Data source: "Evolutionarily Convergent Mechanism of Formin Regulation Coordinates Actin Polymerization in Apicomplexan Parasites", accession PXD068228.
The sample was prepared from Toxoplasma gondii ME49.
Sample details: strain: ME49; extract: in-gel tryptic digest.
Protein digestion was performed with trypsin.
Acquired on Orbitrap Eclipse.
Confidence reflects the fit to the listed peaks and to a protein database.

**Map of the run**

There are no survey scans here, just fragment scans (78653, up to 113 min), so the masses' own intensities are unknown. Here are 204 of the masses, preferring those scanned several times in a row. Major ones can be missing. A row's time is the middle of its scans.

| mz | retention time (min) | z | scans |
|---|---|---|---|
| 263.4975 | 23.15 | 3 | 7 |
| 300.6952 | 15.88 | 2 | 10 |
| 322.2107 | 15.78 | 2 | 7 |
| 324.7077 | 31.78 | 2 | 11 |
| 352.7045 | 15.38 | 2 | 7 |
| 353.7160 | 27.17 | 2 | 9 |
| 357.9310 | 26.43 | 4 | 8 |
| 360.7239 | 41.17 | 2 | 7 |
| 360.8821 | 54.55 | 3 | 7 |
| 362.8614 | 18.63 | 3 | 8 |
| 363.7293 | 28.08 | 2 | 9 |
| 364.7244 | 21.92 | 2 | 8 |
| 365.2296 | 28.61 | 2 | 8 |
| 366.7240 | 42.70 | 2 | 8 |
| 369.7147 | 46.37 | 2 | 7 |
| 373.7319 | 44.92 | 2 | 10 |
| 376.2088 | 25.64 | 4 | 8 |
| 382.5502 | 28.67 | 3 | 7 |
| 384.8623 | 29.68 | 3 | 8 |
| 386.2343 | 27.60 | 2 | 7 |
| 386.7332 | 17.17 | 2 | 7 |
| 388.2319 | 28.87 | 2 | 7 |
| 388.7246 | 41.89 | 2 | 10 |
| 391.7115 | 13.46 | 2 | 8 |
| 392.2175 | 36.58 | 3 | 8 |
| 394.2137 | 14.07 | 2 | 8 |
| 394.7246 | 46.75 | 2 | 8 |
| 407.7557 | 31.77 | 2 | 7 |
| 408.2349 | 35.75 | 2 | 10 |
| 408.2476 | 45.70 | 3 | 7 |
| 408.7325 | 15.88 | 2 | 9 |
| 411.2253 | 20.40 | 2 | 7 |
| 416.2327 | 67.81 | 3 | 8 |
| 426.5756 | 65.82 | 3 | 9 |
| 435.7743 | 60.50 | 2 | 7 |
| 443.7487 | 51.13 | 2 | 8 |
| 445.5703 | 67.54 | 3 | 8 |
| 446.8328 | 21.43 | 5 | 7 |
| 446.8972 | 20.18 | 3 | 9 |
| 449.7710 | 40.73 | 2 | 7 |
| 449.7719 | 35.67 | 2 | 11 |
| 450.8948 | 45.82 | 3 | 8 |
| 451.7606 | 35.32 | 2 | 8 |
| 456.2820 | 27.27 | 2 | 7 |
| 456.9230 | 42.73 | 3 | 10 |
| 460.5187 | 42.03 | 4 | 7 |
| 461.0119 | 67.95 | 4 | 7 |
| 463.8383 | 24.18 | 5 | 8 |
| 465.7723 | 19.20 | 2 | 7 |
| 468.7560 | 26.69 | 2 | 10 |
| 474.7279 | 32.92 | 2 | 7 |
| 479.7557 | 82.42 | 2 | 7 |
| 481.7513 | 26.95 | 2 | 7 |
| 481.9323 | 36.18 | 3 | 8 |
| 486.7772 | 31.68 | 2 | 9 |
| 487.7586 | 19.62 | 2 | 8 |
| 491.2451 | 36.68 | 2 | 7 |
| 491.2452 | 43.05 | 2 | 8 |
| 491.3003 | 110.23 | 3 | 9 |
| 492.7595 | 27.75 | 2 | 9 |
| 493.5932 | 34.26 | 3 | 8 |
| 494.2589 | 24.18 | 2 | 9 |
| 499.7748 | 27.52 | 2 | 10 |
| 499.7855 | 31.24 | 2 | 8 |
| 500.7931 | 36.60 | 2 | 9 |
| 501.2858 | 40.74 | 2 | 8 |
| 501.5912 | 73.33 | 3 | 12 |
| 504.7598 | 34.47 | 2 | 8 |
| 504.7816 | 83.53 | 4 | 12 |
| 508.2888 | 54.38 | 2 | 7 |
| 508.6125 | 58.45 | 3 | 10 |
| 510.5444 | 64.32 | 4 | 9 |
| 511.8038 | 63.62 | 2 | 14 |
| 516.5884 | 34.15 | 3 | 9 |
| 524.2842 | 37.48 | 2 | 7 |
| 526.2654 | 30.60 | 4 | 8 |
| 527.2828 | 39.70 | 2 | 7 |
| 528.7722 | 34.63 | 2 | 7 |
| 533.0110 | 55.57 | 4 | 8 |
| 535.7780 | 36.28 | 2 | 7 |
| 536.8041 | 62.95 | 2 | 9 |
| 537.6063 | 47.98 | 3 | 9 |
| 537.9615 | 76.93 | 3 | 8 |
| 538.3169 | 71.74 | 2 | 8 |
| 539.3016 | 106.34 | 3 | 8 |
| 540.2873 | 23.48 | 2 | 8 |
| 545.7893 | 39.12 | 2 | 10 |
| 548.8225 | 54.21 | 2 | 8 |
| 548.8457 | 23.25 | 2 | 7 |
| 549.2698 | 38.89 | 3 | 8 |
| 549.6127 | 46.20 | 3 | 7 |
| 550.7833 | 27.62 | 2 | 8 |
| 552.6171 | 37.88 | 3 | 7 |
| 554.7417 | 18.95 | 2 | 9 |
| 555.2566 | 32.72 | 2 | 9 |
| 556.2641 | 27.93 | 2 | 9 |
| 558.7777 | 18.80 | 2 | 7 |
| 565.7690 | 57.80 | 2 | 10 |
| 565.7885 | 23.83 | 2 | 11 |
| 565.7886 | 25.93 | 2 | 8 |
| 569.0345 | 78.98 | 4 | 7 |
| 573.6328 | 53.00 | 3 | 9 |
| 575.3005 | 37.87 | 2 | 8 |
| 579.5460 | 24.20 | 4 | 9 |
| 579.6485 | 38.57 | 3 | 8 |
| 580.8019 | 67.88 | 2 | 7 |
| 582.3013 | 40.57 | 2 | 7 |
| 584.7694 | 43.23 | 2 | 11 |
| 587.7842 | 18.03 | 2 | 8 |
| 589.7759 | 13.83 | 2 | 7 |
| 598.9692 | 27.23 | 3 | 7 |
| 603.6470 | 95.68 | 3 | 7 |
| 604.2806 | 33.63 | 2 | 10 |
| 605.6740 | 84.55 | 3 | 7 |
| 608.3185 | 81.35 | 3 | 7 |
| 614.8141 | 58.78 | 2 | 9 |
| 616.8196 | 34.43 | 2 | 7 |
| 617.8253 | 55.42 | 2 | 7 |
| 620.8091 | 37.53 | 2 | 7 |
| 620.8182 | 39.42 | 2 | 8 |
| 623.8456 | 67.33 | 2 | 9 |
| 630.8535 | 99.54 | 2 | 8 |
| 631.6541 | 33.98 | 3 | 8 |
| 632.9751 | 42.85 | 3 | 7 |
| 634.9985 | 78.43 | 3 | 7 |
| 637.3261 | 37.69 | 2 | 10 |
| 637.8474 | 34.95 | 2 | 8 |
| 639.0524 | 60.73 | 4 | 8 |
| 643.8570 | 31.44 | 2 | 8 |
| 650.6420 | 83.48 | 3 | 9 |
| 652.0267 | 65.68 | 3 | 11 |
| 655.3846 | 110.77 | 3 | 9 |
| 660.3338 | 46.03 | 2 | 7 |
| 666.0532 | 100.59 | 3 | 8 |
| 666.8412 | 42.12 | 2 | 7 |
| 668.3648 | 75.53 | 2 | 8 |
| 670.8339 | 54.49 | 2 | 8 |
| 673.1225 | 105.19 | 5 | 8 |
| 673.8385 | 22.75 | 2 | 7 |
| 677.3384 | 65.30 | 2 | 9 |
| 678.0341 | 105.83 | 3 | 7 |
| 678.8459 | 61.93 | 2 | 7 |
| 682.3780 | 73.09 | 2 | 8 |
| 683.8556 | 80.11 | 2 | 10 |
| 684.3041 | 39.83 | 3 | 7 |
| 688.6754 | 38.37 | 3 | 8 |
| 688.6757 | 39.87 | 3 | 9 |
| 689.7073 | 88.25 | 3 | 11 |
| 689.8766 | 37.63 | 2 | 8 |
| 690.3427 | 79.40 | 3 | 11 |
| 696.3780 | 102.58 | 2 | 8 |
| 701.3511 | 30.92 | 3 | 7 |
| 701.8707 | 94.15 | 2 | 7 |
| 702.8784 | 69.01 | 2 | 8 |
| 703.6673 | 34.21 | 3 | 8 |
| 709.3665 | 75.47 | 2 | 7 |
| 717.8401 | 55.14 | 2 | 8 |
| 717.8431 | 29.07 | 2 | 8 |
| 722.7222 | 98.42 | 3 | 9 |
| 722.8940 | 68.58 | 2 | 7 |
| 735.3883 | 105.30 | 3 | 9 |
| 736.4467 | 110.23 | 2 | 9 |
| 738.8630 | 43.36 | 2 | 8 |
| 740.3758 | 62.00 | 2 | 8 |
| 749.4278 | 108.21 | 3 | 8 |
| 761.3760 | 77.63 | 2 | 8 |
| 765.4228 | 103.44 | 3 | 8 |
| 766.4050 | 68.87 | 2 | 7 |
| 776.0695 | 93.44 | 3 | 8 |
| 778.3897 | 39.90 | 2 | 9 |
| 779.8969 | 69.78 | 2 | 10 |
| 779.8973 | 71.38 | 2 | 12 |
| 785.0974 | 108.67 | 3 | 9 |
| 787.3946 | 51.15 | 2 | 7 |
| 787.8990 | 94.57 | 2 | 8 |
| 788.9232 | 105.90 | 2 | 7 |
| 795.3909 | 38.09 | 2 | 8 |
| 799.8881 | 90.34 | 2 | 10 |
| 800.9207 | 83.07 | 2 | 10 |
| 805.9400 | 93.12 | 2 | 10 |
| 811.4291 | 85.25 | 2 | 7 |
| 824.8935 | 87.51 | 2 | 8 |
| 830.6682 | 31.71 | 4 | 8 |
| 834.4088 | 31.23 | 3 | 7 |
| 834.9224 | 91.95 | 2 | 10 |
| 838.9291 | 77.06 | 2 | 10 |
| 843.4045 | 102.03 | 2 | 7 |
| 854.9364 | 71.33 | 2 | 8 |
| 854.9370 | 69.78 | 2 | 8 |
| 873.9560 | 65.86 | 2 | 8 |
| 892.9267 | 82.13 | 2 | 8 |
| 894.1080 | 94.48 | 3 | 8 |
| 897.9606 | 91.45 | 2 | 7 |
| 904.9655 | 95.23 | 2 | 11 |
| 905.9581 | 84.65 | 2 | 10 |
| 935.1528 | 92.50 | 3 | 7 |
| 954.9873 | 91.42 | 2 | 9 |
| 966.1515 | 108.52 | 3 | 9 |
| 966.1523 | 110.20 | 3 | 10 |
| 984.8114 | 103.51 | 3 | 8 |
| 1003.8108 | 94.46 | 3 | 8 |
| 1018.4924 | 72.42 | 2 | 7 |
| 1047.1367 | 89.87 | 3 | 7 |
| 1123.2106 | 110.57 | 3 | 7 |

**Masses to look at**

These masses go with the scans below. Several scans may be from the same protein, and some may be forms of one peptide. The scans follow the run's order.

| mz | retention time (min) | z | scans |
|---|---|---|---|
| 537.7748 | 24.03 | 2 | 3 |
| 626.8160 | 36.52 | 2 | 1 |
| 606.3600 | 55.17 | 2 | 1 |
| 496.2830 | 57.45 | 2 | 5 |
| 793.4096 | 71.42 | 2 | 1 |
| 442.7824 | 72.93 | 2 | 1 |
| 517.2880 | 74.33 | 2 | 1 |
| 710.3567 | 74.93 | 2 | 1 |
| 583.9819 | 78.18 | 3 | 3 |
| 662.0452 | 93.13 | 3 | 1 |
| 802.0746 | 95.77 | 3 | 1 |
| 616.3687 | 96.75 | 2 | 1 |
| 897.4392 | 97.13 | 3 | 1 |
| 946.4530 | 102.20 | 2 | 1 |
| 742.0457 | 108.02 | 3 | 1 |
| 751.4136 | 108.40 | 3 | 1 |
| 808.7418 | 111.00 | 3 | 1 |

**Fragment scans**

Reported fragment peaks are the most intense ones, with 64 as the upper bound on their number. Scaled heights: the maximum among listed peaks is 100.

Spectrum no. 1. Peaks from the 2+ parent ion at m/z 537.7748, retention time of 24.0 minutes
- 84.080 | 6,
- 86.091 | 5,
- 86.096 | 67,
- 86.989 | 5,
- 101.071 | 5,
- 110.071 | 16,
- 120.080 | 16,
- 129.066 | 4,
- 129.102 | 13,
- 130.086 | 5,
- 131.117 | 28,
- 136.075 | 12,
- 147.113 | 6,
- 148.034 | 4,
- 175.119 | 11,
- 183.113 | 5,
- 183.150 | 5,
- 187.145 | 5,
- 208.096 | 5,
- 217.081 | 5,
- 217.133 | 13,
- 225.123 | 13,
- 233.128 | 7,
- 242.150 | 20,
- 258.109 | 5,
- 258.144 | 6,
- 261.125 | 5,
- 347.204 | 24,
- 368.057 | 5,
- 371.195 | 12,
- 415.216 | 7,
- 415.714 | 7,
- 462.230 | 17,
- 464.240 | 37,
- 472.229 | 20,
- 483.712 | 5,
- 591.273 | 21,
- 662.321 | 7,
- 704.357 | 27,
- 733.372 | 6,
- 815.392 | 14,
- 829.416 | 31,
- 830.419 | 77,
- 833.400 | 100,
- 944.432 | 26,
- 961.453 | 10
Fragment matches:
mz,ion
175.119,y1
347.204,y3
462.230,y4
591.273,y5
704.357,y6
833.400,y7
961.453,y8
242.150,b2
371.195,b3
815.392,y7-H2O
944.432,y8-NH3
472.229,y8-H2O++
225.123,b2-NH3
217.081,internal DT
258.109,internal QE
86.096,imm. L/I
101.071,imm. Q
Match: LQELEDTAR [very strong, 99%]
From: Myb family DNA-binding domain-containing protein (TGME49_321450, S8FBK3)

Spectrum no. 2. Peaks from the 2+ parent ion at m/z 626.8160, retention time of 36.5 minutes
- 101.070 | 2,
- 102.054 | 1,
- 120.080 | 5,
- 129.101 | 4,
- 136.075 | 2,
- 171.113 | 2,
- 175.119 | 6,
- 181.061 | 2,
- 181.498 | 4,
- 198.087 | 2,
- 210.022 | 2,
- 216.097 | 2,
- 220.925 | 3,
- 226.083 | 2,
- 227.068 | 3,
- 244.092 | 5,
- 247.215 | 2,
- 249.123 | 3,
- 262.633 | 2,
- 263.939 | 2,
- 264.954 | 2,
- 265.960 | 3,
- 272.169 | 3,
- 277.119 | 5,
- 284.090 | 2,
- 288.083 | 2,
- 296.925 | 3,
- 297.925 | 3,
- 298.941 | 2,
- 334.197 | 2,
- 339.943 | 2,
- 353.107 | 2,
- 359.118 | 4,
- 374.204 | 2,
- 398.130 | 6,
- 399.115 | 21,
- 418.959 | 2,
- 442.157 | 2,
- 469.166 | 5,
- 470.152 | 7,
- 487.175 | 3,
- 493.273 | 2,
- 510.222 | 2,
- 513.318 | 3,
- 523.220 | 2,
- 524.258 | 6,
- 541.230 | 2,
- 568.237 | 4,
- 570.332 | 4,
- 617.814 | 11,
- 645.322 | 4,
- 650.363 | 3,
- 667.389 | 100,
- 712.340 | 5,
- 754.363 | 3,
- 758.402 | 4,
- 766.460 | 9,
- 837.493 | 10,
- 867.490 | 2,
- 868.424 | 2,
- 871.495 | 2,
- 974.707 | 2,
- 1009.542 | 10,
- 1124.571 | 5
Fragment matches:
mz,ion
175.119,y1
513.318,y5
570.332,y6
667.389,y7
334.197,y7++
766.460,y8
837.493,y9
1009.542,y11
1124.571,y12
244.092,b2
487.175,b5
650.363,y7-NH3
226.083,b2-H2O
227.068,b2-NH3
284.090,b3-NH3
398.130,b4-H2O
399.115,b4-NH3
469.166,b5-H2O
470.152,b5-NH3
568.237,b6-H2O
101.070,a1
216.097,a2
617.814,prec-H2O++
171.113,internal AV
288.083,internal DGD
359.118,internal DGDA
493.273,internal PGPAGI
Match: QDGDAVPGPAGIR [very strong, 99%]
From: Myb family DNA-binding domain-containing protein (TGME49_321450, S8FBK3)

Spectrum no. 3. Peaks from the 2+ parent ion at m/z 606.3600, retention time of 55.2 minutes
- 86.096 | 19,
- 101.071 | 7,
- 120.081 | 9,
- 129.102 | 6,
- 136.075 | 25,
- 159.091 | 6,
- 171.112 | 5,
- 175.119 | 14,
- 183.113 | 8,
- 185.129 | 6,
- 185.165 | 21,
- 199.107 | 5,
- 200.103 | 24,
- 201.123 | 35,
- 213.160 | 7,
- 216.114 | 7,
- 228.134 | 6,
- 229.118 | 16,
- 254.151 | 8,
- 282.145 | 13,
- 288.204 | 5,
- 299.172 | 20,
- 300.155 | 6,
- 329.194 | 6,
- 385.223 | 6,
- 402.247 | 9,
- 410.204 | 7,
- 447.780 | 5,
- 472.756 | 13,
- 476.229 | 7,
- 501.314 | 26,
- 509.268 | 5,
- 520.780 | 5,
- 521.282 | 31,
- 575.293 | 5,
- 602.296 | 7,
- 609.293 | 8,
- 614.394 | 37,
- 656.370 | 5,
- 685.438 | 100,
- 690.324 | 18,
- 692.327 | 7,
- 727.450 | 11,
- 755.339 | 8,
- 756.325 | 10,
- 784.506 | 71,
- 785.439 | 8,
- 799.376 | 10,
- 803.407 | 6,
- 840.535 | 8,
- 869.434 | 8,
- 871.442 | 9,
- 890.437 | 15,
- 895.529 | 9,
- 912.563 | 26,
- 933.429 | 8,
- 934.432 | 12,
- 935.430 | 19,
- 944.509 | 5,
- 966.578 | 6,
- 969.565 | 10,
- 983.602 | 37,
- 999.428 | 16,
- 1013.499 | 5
Fragment matches:
mz,ion
175.119,y1
402.247,y3
501.314,y4
614.394,y5
685.438,y6
784.506,y7
912.563,y8
983.602,y9
229.118,b2
300.155,b3
385.223,y3-NH3
895.529,y8-NH3
966.578,y9-NH3
282.145,b3-H2O
410.204,b4-H2O
509.268,b5-H2O
201.123,a2
171.112,internal VA
185.129,internal AI
185.165,internal IV-CO
200.103,internal AQ
213.160,internal IV
228.134,internal QV
299.172,internal VAQ
86.096,imm. L/I
101.071,imm. Q
Match: EVAQVAIVQVR [very strong, 99%]
From: Myb family DNA-binding domain-containing protein (TGME49_321450, S8FBK3)

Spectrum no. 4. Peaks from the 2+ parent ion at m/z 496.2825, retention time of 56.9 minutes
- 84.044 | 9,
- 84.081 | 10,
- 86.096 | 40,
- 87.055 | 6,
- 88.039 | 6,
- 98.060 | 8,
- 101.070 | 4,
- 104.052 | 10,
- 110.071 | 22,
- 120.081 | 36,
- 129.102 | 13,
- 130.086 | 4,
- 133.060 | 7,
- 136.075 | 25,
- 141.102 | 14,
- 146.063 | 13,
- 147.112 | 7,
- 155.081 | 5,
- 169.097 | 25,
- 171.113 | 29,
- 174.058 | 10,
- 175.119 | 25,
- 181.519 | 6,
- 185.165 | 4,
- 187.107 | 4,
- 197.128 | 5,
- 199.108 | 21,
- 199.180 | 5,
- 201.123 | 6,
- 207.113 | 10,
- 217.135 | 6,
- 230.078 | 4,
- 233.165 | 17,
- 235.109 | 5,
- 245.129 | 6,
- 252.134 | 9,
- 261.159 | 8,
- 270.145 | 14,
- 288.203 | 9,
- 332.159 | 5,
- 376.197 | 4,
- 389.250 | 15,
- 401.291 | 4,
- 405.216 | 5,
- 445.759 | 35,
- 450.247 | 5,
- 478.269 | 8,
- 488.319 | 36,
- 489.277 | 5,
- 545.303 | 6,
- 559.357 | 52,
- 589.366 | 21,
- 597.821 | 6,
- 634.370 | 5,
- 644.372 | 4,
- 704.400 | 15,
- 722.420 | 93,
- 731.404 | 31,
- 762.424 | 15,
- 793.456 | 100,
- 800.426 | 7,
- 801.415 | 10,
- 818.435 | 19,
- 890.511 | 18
Fragment matches:
mz,ion
175.119,y1
288.203,y2
401.291,y3
488.319,y4
559.357,y5
722.420,y6
793.456,y7
890.511,y8
445.759,y8++
199.108,b2
270.145,b3
252.134,b3-H2O
171.113,a2
141.102,internal PA-CO
169.097,internal PA
201.123,internal SL
207.113,internal AY-CO
235.109,internal AY
332.159,internal PAY
86.096,imm. L/I
136.075,imm. Y
Match: TPAYASLLR [very strong, 99%]
From: Myb family DNA-binding domain-containing protein (TGME49_321450, S8FBK3)

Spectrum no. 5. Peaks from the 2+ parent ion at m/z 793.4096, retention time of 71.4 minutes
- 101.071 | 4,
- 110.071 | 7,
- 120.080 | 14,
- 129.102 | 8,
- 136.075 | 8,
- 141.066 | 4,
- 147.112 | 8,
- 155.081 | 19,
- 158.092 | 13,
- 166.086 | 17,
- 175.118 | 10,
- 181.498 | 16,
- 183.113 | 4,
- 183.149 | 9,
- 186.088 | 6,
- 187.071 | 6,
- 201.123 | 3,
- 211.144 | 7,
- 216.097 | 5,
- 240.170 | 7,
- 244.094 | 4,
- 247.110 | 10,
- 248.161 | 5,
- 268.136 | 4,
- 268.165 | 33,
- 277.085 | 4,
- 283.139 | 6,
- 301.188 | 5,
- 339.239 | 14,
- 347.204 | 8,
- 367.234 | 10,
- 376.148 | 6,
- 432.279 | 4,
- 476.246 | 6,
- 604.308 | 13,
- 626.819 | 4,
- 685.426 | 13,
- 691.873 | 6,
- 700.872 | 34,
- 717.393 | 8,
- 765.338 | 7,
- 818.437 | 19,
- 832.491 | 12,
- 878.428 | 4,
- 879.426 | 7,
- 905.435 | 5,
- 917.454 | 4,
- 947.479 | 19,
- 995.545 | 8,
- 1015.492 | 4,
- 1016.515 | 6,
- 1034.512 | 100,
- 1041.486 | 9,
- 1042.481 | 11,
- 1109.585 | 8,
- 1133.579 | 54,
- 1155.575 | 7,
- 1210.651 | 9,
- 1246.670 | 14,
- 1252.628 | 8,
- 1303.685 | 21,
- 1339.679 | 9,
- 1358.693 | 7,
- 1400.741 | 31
Fragment matches:
mz,ion
175.118,y1
347.204,y3
476.246,y4
604.308,y5
717.393,y6
818.437,y7
947.479,y8
1034.512,y9
1133.579,y10
1246.670,y11
1303.685,y12
1400.741,y13
700.872,y13++
186.088,b2
283.139,b3
691.873,y13-H2O++
158.092,a2
155.081,internal PG
268.165,internal PGL
367.234,internal PGLV
101.071,imm. Q
Match: NAPGLVSETLQEATR [very strong, 99%]
From: Myb family DNA-binding domain-containing protein (TGME49_321450, S8FBK3)

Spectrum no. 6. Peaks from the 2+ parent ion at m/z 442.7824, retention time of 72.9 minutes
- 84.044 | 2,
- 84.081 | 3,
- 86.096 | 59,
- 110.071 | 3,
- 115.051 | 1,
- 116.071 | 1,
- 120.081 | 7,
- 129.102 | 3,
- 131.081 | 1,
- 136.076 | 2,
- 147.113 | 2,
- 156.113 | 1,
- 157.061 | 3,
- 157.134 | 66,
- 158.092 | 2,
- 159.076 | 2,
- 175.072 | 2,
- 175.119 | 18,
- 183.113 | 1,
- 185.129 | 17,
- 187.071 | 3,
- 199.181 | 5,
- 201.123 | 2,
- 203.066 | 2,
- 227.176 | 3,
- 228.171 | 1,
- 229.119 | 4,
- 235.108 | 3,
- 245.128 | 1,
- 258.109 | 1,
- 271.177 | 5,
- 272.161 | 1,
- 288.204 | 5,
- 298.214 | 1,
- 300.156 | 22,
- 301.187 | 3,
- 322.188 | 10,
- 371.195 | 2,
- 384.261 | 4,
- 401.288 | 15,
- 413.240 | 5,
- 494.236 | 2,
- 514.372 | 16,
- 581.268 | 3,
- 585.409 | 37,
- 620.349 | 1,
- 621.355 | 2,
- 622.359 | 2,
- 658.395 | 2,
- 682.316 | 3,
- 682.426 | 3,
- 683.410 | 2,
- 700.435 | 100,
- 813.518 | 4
Fragment matches:
mz,ion
175.119,y1
288.204,y2
401.288,y3
514.372,y4
585.409,y5
700.435,y6
813.518,y7
185.129,b2
300.156,b3
371.195,b4
158.092,y1-NH3
271.177,y2-NH3
384.261,y3-NH3
682.426,y6-H2O
683.410,y6-NH3
157.134,a2
272.161,a3
159.076,internal DA-CO
187.071,internal DA
199.181,internal LL-CO
201.123,internal LD-CO
227.176,internal LL
229.119,internal LD
298.214,internal ALL
413.240,internal LDAL
86.096,imm. L/I
Match: ALDALLLR [very strong, 99%]
From: Myb family DNA-binding domain-containing protein (TGME49_321450, S8FBK3)

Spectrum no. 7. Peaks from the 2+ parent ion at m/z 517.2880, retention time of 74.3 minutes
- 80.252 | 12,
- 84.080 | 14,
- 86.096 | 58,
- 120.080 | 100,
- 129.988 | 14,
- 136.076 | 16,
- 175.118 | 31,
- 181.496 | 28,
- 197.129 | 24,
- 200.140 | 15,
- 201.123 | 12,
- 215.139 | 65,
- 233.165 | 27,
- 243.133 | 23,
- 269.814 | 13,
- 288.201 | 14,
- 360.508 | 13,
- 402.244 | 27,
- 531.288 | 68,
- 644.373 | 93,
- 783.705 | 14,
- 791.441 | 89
Fragment matches:
mz,ion
175.118,y1
288.201,y2
402.244,y3
531.288,y4
644.373,y5
791.441,y6
243.133,b2
215.139,a2
86.096,imm. L/I
120.080,imm. F
Match: ELFLENLR [very strong, 99%]
From: Myb family DNA-binding domain-containing protein (TGME49_321450, S8FBK3)

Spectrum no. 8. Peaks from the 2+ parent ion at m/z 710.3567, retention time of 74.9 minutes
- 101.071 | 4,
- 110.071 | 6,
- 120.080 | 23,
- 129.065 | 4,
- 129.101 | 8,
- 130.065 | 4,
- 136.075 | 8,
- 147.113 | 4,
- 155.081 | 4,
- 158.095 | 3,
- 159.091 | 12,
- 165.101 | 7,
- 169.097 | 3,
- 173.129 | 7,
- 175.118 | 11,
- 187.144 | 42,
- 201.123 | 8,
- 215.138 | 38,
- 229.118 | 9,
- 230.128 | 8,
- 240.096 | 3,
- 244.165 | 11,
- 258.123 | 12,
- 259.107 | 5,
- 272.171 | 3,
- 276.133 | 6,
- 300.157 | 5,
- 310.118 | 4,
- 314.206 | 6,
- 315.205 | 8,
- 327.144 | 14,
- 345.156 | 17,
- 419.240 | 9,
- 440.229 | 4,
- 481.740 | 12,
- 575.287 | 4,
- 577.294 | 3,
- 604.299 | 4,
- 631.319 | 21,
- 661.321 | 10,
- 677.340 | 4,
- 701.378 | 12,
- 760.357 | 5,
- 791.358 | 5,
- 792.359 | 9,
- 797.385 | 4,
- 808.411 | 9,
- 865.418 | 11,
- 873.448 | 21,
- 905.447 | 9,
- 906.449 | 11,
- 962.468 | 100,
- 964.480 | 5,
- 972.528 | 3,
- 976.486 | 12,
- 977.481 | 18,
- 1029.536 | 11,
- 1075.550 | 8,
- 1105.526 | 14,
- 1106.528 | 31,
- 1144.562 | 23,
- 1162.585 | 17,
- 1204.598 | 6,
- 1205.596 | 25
Fragment matches:
mz,ion
175.118,y1
604.299,y6
661.321,y7
865.418,y9
962.468,y10
481.740,y10++
1075.550,y11
1162.585,y12
258.123,b2
345.156,b3
158.095,y1-NH3
791.358,y8-NH3
1144.562,y12-H2O
327.144,b3-H2O
440.229,b4-H2O
230.128,a2
155.081,internal PG
173.129,internal SL-CO
201.123,internal SL
229.118,internal VE
120.080,imm. F
159.091,imm. W
Match: WASLPGFGGGSVER [very strong, 99%]
From: Myb family DNA-binding domain-containing protein (TGME49_321450, S8FBK3)

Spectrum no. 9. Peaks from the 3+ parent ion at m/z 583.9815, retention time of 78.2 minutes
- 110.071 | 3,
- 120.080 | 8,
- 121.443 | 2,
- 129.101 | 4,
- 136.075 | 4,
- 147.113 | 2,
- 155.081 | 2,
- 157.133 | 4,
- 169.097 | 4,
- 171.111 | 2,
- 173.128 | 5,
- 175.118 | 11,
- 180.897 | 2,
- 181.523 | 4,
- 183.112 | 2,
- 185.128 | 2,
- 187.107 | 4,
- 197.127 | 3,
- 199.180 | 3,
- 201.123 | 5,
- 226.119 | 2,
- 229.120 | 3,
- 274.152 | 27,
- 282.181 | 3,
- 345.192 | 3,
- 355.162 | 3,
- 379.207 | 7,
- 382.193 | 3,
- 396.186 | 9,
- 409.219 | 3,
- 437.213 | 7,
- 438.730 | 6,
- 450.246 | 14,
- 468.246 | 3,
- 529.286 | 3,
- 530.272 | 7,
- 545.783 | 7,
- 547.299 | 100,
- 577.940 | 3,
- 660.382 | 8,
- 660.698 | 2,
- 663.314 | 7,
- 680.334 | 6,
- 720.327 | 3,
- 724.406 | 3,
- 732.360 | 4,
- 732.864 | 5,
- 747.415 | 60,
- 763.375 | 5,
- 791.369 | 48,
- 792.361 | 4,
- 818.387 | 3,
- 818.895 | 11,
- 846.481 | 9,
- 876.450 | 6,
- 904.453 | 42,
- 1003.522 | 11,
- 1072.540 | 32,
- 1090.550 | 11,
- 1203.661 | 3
Fragment matches:
mz,ion
175.118,y1
379.207,y3
450.246,y4
547.299,y5
274.152,y5++
660.382,y6
747.415,y7
846.481,y8
185.128,b2
437.213,b4
663.314,b6
791.369,b7
396.186,b7++
904.453,b8
1003.522,b9
1090.550,b10
545.783,b10++
530.272,y5-NH3
1072.540,b10-H2O
157.133,a2
409.219,a4
763.375,a7
169.097,internal PA
173.128,internal SL-CO
183.112,internal SL-H2O
187.107,internal VS
201.123,internal SL
226.119,internal PAG
229.120,internal LD
282.181,internal LPA
355.162,internal PEQ
468.246,internal PEQL
110.071,imm. H
120.080,imm. F
Match: ALDHPEQLVSLPAGFR [very strong, 99%]
From: Myb family DNA-binding domain-containing protein (TGME49_321450, S8FBK3)

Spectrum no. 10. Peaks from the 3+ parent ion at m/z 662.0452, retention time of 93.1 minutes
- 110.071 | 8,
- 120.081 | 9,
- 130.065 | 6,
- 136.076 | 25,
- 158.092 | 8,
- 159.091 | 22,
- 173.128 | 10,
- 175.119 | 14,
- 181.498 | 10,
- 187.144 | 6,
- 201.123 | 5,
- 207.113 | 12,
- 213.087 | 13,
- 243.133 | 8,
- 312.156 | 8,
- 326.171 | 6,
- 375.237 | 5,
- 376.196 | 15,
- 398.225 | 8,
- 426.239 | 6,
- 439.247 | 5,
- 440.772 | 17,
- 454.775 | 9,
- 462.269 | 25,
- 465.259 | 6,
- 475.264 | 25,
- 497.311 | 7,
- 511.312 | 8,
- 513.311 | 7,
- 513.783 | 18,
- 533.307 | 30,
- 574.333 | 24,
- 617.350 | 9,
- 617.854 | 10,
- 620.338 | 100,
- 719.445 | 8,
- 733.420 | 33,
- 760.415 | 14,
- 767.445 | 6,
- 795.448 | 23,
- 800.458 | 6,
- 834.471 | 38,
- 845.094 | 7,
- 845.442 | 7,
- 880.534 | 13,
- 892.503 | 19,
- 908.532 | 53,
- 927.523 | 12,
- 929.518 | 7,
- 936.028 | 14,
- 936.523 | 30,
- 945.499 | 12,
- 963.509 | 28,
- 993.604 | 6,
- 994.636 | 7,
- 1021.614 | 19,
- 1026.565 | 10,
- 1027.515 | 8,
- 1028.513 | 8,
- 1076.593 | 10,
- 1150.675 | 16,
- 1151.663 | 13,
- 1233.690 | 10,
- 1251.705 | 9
Fragment matches:
mz,ion
175.119,y1
375.237,y3
462.269,y4
533.307,y5
620.338,y6
733.420,y7
834.471,y8
963.509,y9
1076.593,y10
892.503,y17++
936.028,y18++
201.123,b2
513.311,b5
795.448,b8
398.225,b8++
908.532,b9
454.775,b9++
1021.614,b10
511.312,b10++
1150.675,b11
1251.705,b12
158.092,y1-NH3
945.499,y9-H2O
927.523,y18-NH3++
1233.690,b12-H2O
617.350,b12-H2O++
173.128,a2
880.534,a9
243.133,internal LE
617.854,b12-H2O++ iso1
936.523,y18++ iso1
Match: LSGVRPQGLLETLSASLSR [very strong, 99%]
From: Myb family DNA-binding domain-containing protein (TGME49_321450, S8FBK3)

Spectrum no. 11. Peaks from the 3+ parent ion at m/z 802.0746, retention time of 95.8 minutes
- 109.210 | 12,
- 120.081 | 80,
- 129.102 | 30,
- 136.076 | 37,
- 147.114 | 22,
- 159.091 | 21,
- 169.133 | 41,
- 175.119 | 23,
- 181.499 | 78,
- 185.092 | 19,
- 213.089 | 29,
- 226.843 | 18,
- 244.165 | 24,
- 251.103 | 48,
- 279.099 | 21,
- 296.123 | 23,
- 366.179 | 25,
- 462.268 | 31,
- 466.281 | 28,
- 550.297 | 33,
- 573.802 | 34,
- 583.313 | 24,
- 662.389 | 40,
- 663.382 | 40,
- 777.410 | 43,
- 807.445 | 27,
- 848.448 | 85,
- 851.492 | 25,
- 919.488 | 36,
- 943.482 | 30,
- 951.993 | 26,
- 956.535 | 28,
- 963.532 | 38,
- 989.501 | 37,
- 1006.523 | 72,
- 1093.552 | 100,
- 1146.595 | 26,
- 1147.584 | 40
Fragment matches:
mz,ion
175.119,y1
462.268,y4
662.389,y6
777.410,y7
848.448,y8
919.488,y9
1006.523,y10
1093.552,y11
366.179,b3
550.297,b5
663.382,b6
807.445,b8
963.532,b10
989.501,y10-NH3
1146.595,b12-H2O
1147.584,b12-NH3
573.802,b12-H2O++
120.081,imm. F
Match: DLHALLGSGVNSFSSAADTVSLSR [very strong, 99%]
From: Myb family DNA-binding domain-containing protein (TGME49_321450, S8FBK3)

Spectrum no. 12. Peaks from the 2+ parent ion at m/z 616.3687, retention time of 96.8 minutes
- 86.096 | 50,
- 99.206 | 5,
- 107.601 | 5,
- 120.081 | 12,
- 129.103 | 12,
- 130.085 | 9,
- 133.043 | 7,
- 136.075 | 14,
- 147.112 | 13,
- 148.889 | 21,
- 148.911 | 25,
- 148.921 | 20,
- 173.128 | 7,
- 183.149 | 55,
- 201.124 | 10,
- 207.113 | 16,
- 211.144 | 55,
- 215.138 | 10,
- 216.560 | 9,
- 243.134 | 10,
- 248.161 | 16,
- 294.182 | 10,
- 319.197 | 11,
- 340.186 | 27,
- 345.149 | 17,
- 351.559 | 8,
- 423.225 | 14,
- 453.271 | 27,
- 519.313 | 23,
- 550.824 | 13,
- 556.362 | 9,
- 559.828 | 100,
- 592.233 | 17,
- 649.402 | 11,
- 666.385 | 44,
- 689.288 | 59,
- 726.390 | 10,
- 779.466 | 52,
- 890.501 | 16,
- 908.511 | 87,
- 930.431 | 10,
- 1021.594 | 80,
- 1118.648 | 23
Fragment matches:
mz,ion
147.112,y1
248.161,y2
319.197,y3
519.313,y5
666.385,y6
779.466,y7
908.511,y8
1021.594,y9
1118.648,y10
559.828,y10++
211.144,b2
453.271,b4
129.103,y1-H2O
130.085,y1-NH3
890.501,y8-H2O
550.824,y10-H2O++
183.149,a2
173.128,internal SL-CO
201.124,internal SL
215.138,internal LE-CO
243.134,internal LE
340.186,internal PLE
86.096,imm. L/I
120.081,imm. F
Match: LPLELFSLATK [very strong, 99%]
From: Myb family DNA-binding domain-containing protein (TGME49_321450, S8FBK3)

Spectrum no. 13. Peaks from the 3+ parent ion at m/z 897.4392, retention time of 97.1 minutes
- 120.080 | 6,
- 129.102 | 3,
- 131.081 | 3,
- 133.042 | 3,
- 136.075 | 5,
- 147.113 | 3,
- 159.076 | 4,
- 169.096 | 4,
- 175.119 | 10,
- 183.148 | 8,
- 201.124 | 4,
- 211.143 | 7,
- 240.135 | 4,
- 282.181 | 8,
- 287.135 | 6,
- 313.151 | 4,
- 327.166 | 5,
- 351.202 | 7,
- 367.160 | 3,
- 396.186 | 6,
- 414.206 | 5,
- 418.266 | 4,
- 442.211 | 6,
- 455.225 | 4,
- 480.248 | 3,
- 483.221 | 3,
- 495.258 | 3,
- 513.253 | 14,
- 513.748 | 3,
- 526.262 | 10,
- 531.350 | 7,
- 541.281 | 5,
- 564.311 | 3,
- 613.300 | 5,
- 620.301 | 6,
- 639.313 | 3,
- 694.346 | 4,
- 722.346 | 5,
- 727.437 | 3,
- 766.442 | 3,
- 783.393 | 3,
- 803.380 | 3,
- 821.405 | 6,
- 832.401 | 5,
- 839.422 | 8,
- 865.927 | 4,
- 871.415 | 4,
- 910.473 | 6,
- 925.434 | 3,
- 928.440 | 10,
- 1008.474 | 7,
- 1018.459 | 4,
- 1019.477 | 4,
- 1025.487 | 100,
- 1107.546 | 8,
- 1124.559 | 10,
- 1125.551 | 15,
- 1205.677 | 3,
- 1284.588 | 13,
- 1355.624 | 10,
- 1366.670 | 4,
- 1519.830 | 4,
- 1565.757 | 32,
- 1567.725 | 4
Fragment matches:
mz,ion
175.119,y1
564.311,y4
871.415,y6
928.440,y7
1025.487,y8
513.253,y8++
1124.559,y9
1284.588,y10
1355.624,y11
1565.757,y13
783.393,y13++
159.076,b2
287.135,b3
455.225,b5
526.262,b6
613.300,b7
925.434,b10
1125.551,b12
694.346,y5-NH3
367.160,b4-NH3
1008.474,b11-H2O
1107.546,b12-H2O
131.081,a2
169.096,internal PA
183.148,internal PL-CO
201.124,internal TV
211.143,internal PL
240.135,internal PAA
282.181,internal PLA
313.151,internal PSQ
327.166,internal PAAS
442.211,internal PLAC(+57.02)
541.281,internal PLAC(+57.02)V
120.080,imm. F
133.042,imm. C(cam)
Match: SAQPAASPSQTVPLAC(+57.02)VPGC(+57.02)FFIER [very strong, 99%]
From: Myb family DNA-binding domain-containing protein (TGME49_321450, S8FBK3)

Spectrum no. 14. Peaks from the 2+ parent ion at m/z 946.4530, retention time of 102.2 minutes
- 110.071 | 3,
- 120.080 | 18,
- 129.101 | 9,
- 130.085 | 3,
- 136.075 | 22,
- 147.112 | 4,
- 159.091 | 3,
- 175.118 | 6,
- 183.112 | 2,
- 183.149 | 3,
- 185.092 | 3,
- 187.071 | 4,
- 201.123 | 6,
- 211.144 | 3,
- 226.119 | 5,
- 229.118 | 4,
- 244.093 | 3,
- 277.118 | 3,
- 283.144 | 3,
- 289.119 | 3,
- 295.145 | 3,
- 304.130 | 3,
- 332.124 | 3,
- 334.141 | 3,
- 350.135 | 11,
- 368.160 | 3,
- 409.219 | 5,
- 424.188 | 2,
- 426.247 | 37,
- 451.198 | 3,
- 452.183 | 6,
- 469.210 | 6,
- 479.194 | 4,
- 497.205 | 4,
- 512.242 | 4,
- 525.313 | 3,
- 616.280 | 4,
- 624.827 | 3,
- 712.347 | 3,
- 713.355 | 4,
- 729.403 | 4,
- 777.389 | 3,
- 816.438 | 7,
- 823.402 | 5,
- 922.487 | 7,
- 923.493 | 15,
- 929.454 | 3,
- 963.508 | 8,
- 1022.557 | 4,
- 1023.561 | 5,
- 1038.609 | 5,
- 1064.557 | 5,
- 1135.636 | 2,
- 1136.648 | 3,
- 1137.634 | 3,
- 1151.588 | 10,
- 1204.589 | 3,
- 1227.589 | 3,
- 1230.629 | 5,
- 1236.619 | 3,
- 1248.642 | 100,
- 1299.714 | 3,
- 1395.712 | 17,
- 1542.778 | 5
Fragment matches:
mz,ion
175.118,y1
426.247,y4
525.313,y5
729.403,y7
816.438,y8
963.508,y9
1064.557,y10
1151.588,y11
1248.642,y12
624.827,y12++
1395.712,y13
1542.778,y14
187.071,b2
350.135,b3
497.205,b4
409.219,y4-NH3
1230.629,y12-H2O
332.124,b3-H2O
479.194,b4-H2O
469.210,a4
185.092,internal PS
295.145,internal FF
368.160,internal GYF
120.080,imm. F
136.075,imm. Y
Match: EGYFFPSTFSGFVPPGR [very strong, 99%]
From: Myb family DNA-binding domain-containing protein (TGME49_321450, S8FBK3)

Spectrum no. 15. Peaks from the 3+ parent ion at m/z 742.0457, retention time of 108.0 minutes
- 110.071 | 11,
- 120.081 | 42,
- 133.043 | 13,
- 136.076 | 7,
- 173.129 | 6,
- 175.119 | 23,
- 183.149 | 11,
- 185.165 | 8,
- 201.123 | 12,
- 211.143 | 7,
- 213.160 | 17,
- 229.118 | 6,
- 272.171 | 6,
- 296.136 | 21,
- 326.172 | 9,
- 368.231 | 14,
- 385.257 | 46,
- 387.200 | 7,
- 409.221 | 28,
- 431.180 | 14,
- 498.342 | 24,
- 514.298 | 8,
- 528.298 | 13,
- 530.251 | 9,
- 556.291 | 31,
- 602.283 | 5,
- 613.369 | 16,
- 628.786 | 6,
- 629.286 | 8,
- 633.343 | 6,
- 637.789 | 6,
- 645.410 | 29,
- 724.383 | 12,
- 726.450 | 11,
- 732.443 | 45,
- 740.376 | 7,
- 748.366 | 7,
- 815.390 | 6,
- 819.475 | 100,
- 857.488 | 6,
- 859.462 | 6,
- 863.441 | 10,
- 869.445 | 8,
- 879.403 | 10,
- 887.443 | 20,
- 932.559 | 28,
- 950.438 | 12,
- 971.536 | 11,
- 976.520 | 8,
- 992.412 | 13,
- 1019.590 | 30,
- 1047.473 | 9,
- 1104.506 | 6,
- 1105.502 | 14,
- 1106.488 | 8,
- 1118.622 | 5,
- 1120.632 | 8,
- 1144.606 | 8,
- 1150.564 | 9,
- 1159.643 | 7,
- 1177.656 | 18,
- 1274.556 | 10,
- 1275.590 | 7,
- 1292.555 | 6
Fragment matches:
mz,ion
175.119,y1
385.257,y3
498.342,y4
645.410,y5
732.443,y6
819.475,y7
932.559,y8
1019.590,y9
1120.632,y10
1177.656,y11
296.136,b3
409.221,b4
556.291,b5
740.376,b7
887.443,b8
1047.473,b9
368.231,y3-NH3
1159.643,y11-H2O
1274.556,b12-H2O
637.789,b12-H2O++
528.298,a5
173.129,internal SL-CO
183.149,internal LP-CO
201.123,internal SL
211.143,internal LP
110.071,imm. H
120.081,imm. F
133.043,imm. C(cam)
Match: SAHLFPSFC(+57.02)GTSLSSFLPLR [very strong, 99%]
From: Myb family DNA-binding domain-containing protein (TGME49_321450, S8FBK3)

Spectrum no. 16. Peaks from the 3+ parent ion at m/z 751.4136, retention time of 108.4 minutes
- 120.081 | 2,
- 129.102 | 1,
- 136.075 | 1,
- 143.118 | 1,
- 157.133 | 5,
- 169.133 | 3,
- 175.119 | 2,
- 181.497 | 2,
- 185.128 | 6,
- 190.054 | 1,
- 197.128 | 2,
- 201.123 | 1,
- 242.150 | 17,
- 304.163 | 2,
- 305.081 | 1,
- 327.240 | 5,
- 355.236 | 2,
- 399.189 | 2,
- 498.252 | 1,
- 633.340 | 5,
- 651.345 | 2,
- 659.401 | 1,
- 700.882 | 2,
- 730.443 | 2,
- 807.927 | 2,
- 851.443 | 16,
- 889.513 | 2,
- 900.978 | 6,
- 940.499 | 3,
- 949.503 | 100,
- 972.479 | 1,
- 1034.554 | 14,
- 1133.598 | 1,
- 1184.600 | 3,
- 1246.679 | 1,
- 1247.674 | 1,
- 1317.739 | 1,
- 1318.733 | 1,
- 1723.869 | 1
Fragment matches:
mz,ion
175.119,y1
304.163,y2
651.345,y11++
700.882,y12++
807.927,y14++
851.443,y15++
900.978,y16++
949.503,y17++
1034.554,y19++
185.128,b2
242.150,b3
355.236,b4
972.479,y8-NH3
940.499,y17-H2O++
157.133,a2
327.240,a4
169.133,internal PV-CO
197.128,internal PV
201.123,internal IS
399.189,internal PVSD
Match: ALGLPVSDVVQAISIAEREER [very strong, 99%]
From: Myb family DNA-binding domain-containing protein (TGME49_321450, S8FBK3)

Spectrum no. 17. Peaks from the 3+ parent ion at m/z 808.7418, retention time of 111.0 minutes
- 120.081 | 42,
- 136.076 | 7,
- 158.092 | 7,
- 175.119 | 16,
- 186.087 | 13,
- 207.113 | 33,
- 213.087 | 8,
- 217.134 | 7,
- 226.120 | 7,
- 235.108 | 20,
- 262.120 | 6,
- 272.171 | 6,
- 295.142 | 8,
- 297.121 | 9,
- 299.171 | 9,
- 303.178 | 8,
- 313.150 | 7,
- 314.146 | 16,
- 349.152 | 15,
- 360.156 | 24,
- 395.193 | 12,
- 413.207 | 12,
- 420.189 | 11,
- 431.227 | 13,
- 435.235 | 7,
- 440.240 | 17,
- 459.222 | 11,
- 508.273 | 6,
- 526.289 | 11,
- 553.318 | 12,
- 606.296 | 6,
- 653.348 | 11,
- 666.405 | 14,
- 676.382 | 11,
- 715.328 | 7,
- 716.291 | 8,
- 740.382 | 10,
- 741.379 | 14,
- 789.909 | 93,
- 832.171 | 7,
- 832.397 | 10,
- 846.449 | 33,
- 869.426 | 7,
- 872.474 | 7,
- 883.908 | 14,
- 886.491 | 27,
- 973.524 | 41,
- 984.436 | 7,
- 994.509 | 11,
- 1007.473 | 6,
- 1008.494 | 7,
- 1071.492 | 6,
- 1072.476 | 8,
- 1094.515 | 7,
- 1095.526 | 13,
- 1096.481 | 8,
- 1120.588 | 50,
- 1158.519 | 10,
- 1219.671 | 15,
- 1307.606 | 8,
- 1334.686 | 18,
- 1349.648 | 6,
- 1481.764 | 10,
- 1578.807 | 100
Fragment matches:
mz,ion
175.119,y1
303.178,y2
440.240,y3
553.318,y4
666.405,y5
886.491,y7
973.524,y8
1120.588,y9
1219.671,y10
1334.686,y11
1481.764,y12
741.379,y12++
1578.807,y13
789.909,y13++
846.449,y14++
235.108,b2
349.152,b3
420.189,b4
158.092,y1-NH3
435.235,y7-NH3++
994.509,y17-NH3++
207.113,a2
186.087,internal NA
262.120,internal FN
299.171,internal NAL
314.146,internal NAQ
360.156,internal PFD
459.222,internal PFDV
606.296,internal PFDVF
120.081,imm. F
136.076,imm. Y
Match: SFNAQNALPFDVFSGYLLHQR [very strong, 99%]
From: Myb family DNA-binding domain-containing protein (TGME49_321450, S8FBK3)

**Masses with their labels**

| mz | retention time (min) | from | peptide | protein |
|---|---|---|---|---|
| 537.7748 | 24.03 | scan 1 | LQELEDTAR | Myb family DNA-binding domain-containing protein (S8FBK3) |
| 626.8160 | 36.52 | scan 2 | QDGDAVPGPAGIR | Myb family DNA-binding domain-containing protein (S8FBK3) |
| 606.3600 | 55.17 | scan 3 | EVAQVAIVQVR | Myb family DNA-binding domain-containing protein (S8FBK3) |
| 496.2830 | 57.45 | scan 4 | TPAYASLLR | Myb family DNA-binding domain-containing protein (S8FBK3) |
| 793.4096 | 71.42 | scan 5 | NAPGLVSETLQEATR | Myb family DNA-binding domain-containing protein (S8FBK3) |
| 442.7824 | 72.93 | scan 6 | ALDALLLR | Myb family DNA-binding domain-containing protein (S8FBK3) |
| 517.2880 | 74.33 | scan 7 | ELFLENLR | Myb family DNA-binding domain-containing protein (S8FBK3) |
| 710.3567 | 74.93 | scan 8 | WASLPGFGGGSVER | Myb family DNA-binding domain-containing protein (S8FBK3) |
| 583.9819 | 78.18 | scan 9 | ALDHPEQLVSLPAGFR | Myb family DNA-binding domain-containing protein (S8FBK3) |
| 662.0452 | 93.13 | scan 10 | LSGVRPQGLLETLSASLSR | Myb family DNA-binding domain-containing protein (S8FBK3) |
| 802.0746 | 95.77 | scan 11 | DLHALLGSGVNSFSSAADTVSLSR | Myb family DNA-binding domain-containing protein (S8FBK3) |
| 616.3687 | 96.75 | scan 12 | LPLELFSLATK | Myb family DNA-binding domain-containing protein (S8FBK3) |
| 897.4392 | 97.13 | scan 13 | SAQPAASPSQTVPLAC(+57.02)VPGC(+57.02)FFIER | Myb family DNA-binding domain-containing protein (S8FBK3) |
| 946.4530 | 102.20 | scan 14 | EGYFFPSTFSGFVPPGR | Myb family DNA-binding domain-containing protein (S8FBK3) |
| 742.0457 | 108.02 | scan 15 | SAHLFPSFC(+57.02)GTSLSSFLPLR | Myb family DNA-binding domain-containing protein (S8FBK3) |
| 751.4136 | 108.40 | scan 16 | ALGLPVSDVVQAISIAEREER | Myb family DNA-binding domain-containing protein (S8FBK3) |
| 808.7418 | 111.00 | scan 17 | SFNAQNALPFDVFSGYLLHQR | Myb family DNA-binding domain-containing protein (S8FBK3) |

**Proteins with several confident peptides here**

- Scans 1, 2, 3, 4, 5, 6, 7, 8, 9, 10, 11, 12, 13, 14, 15, 16 and 17: 17 peptides of Myb family DNA-binding domain-containing protein (TGME49_321450, S8FBK3). These scans cover residues 680-699, 715-723, 942-956, 1211-1221, 1341-1351, 1568-1581, 1943-1963, 2197-2209, 2267-2282, 2494-2502, 2539-2559, 2593-2617, 2643-2667, 2787-2794, 3120-3138 and 4169-4192 of its 4221 residues.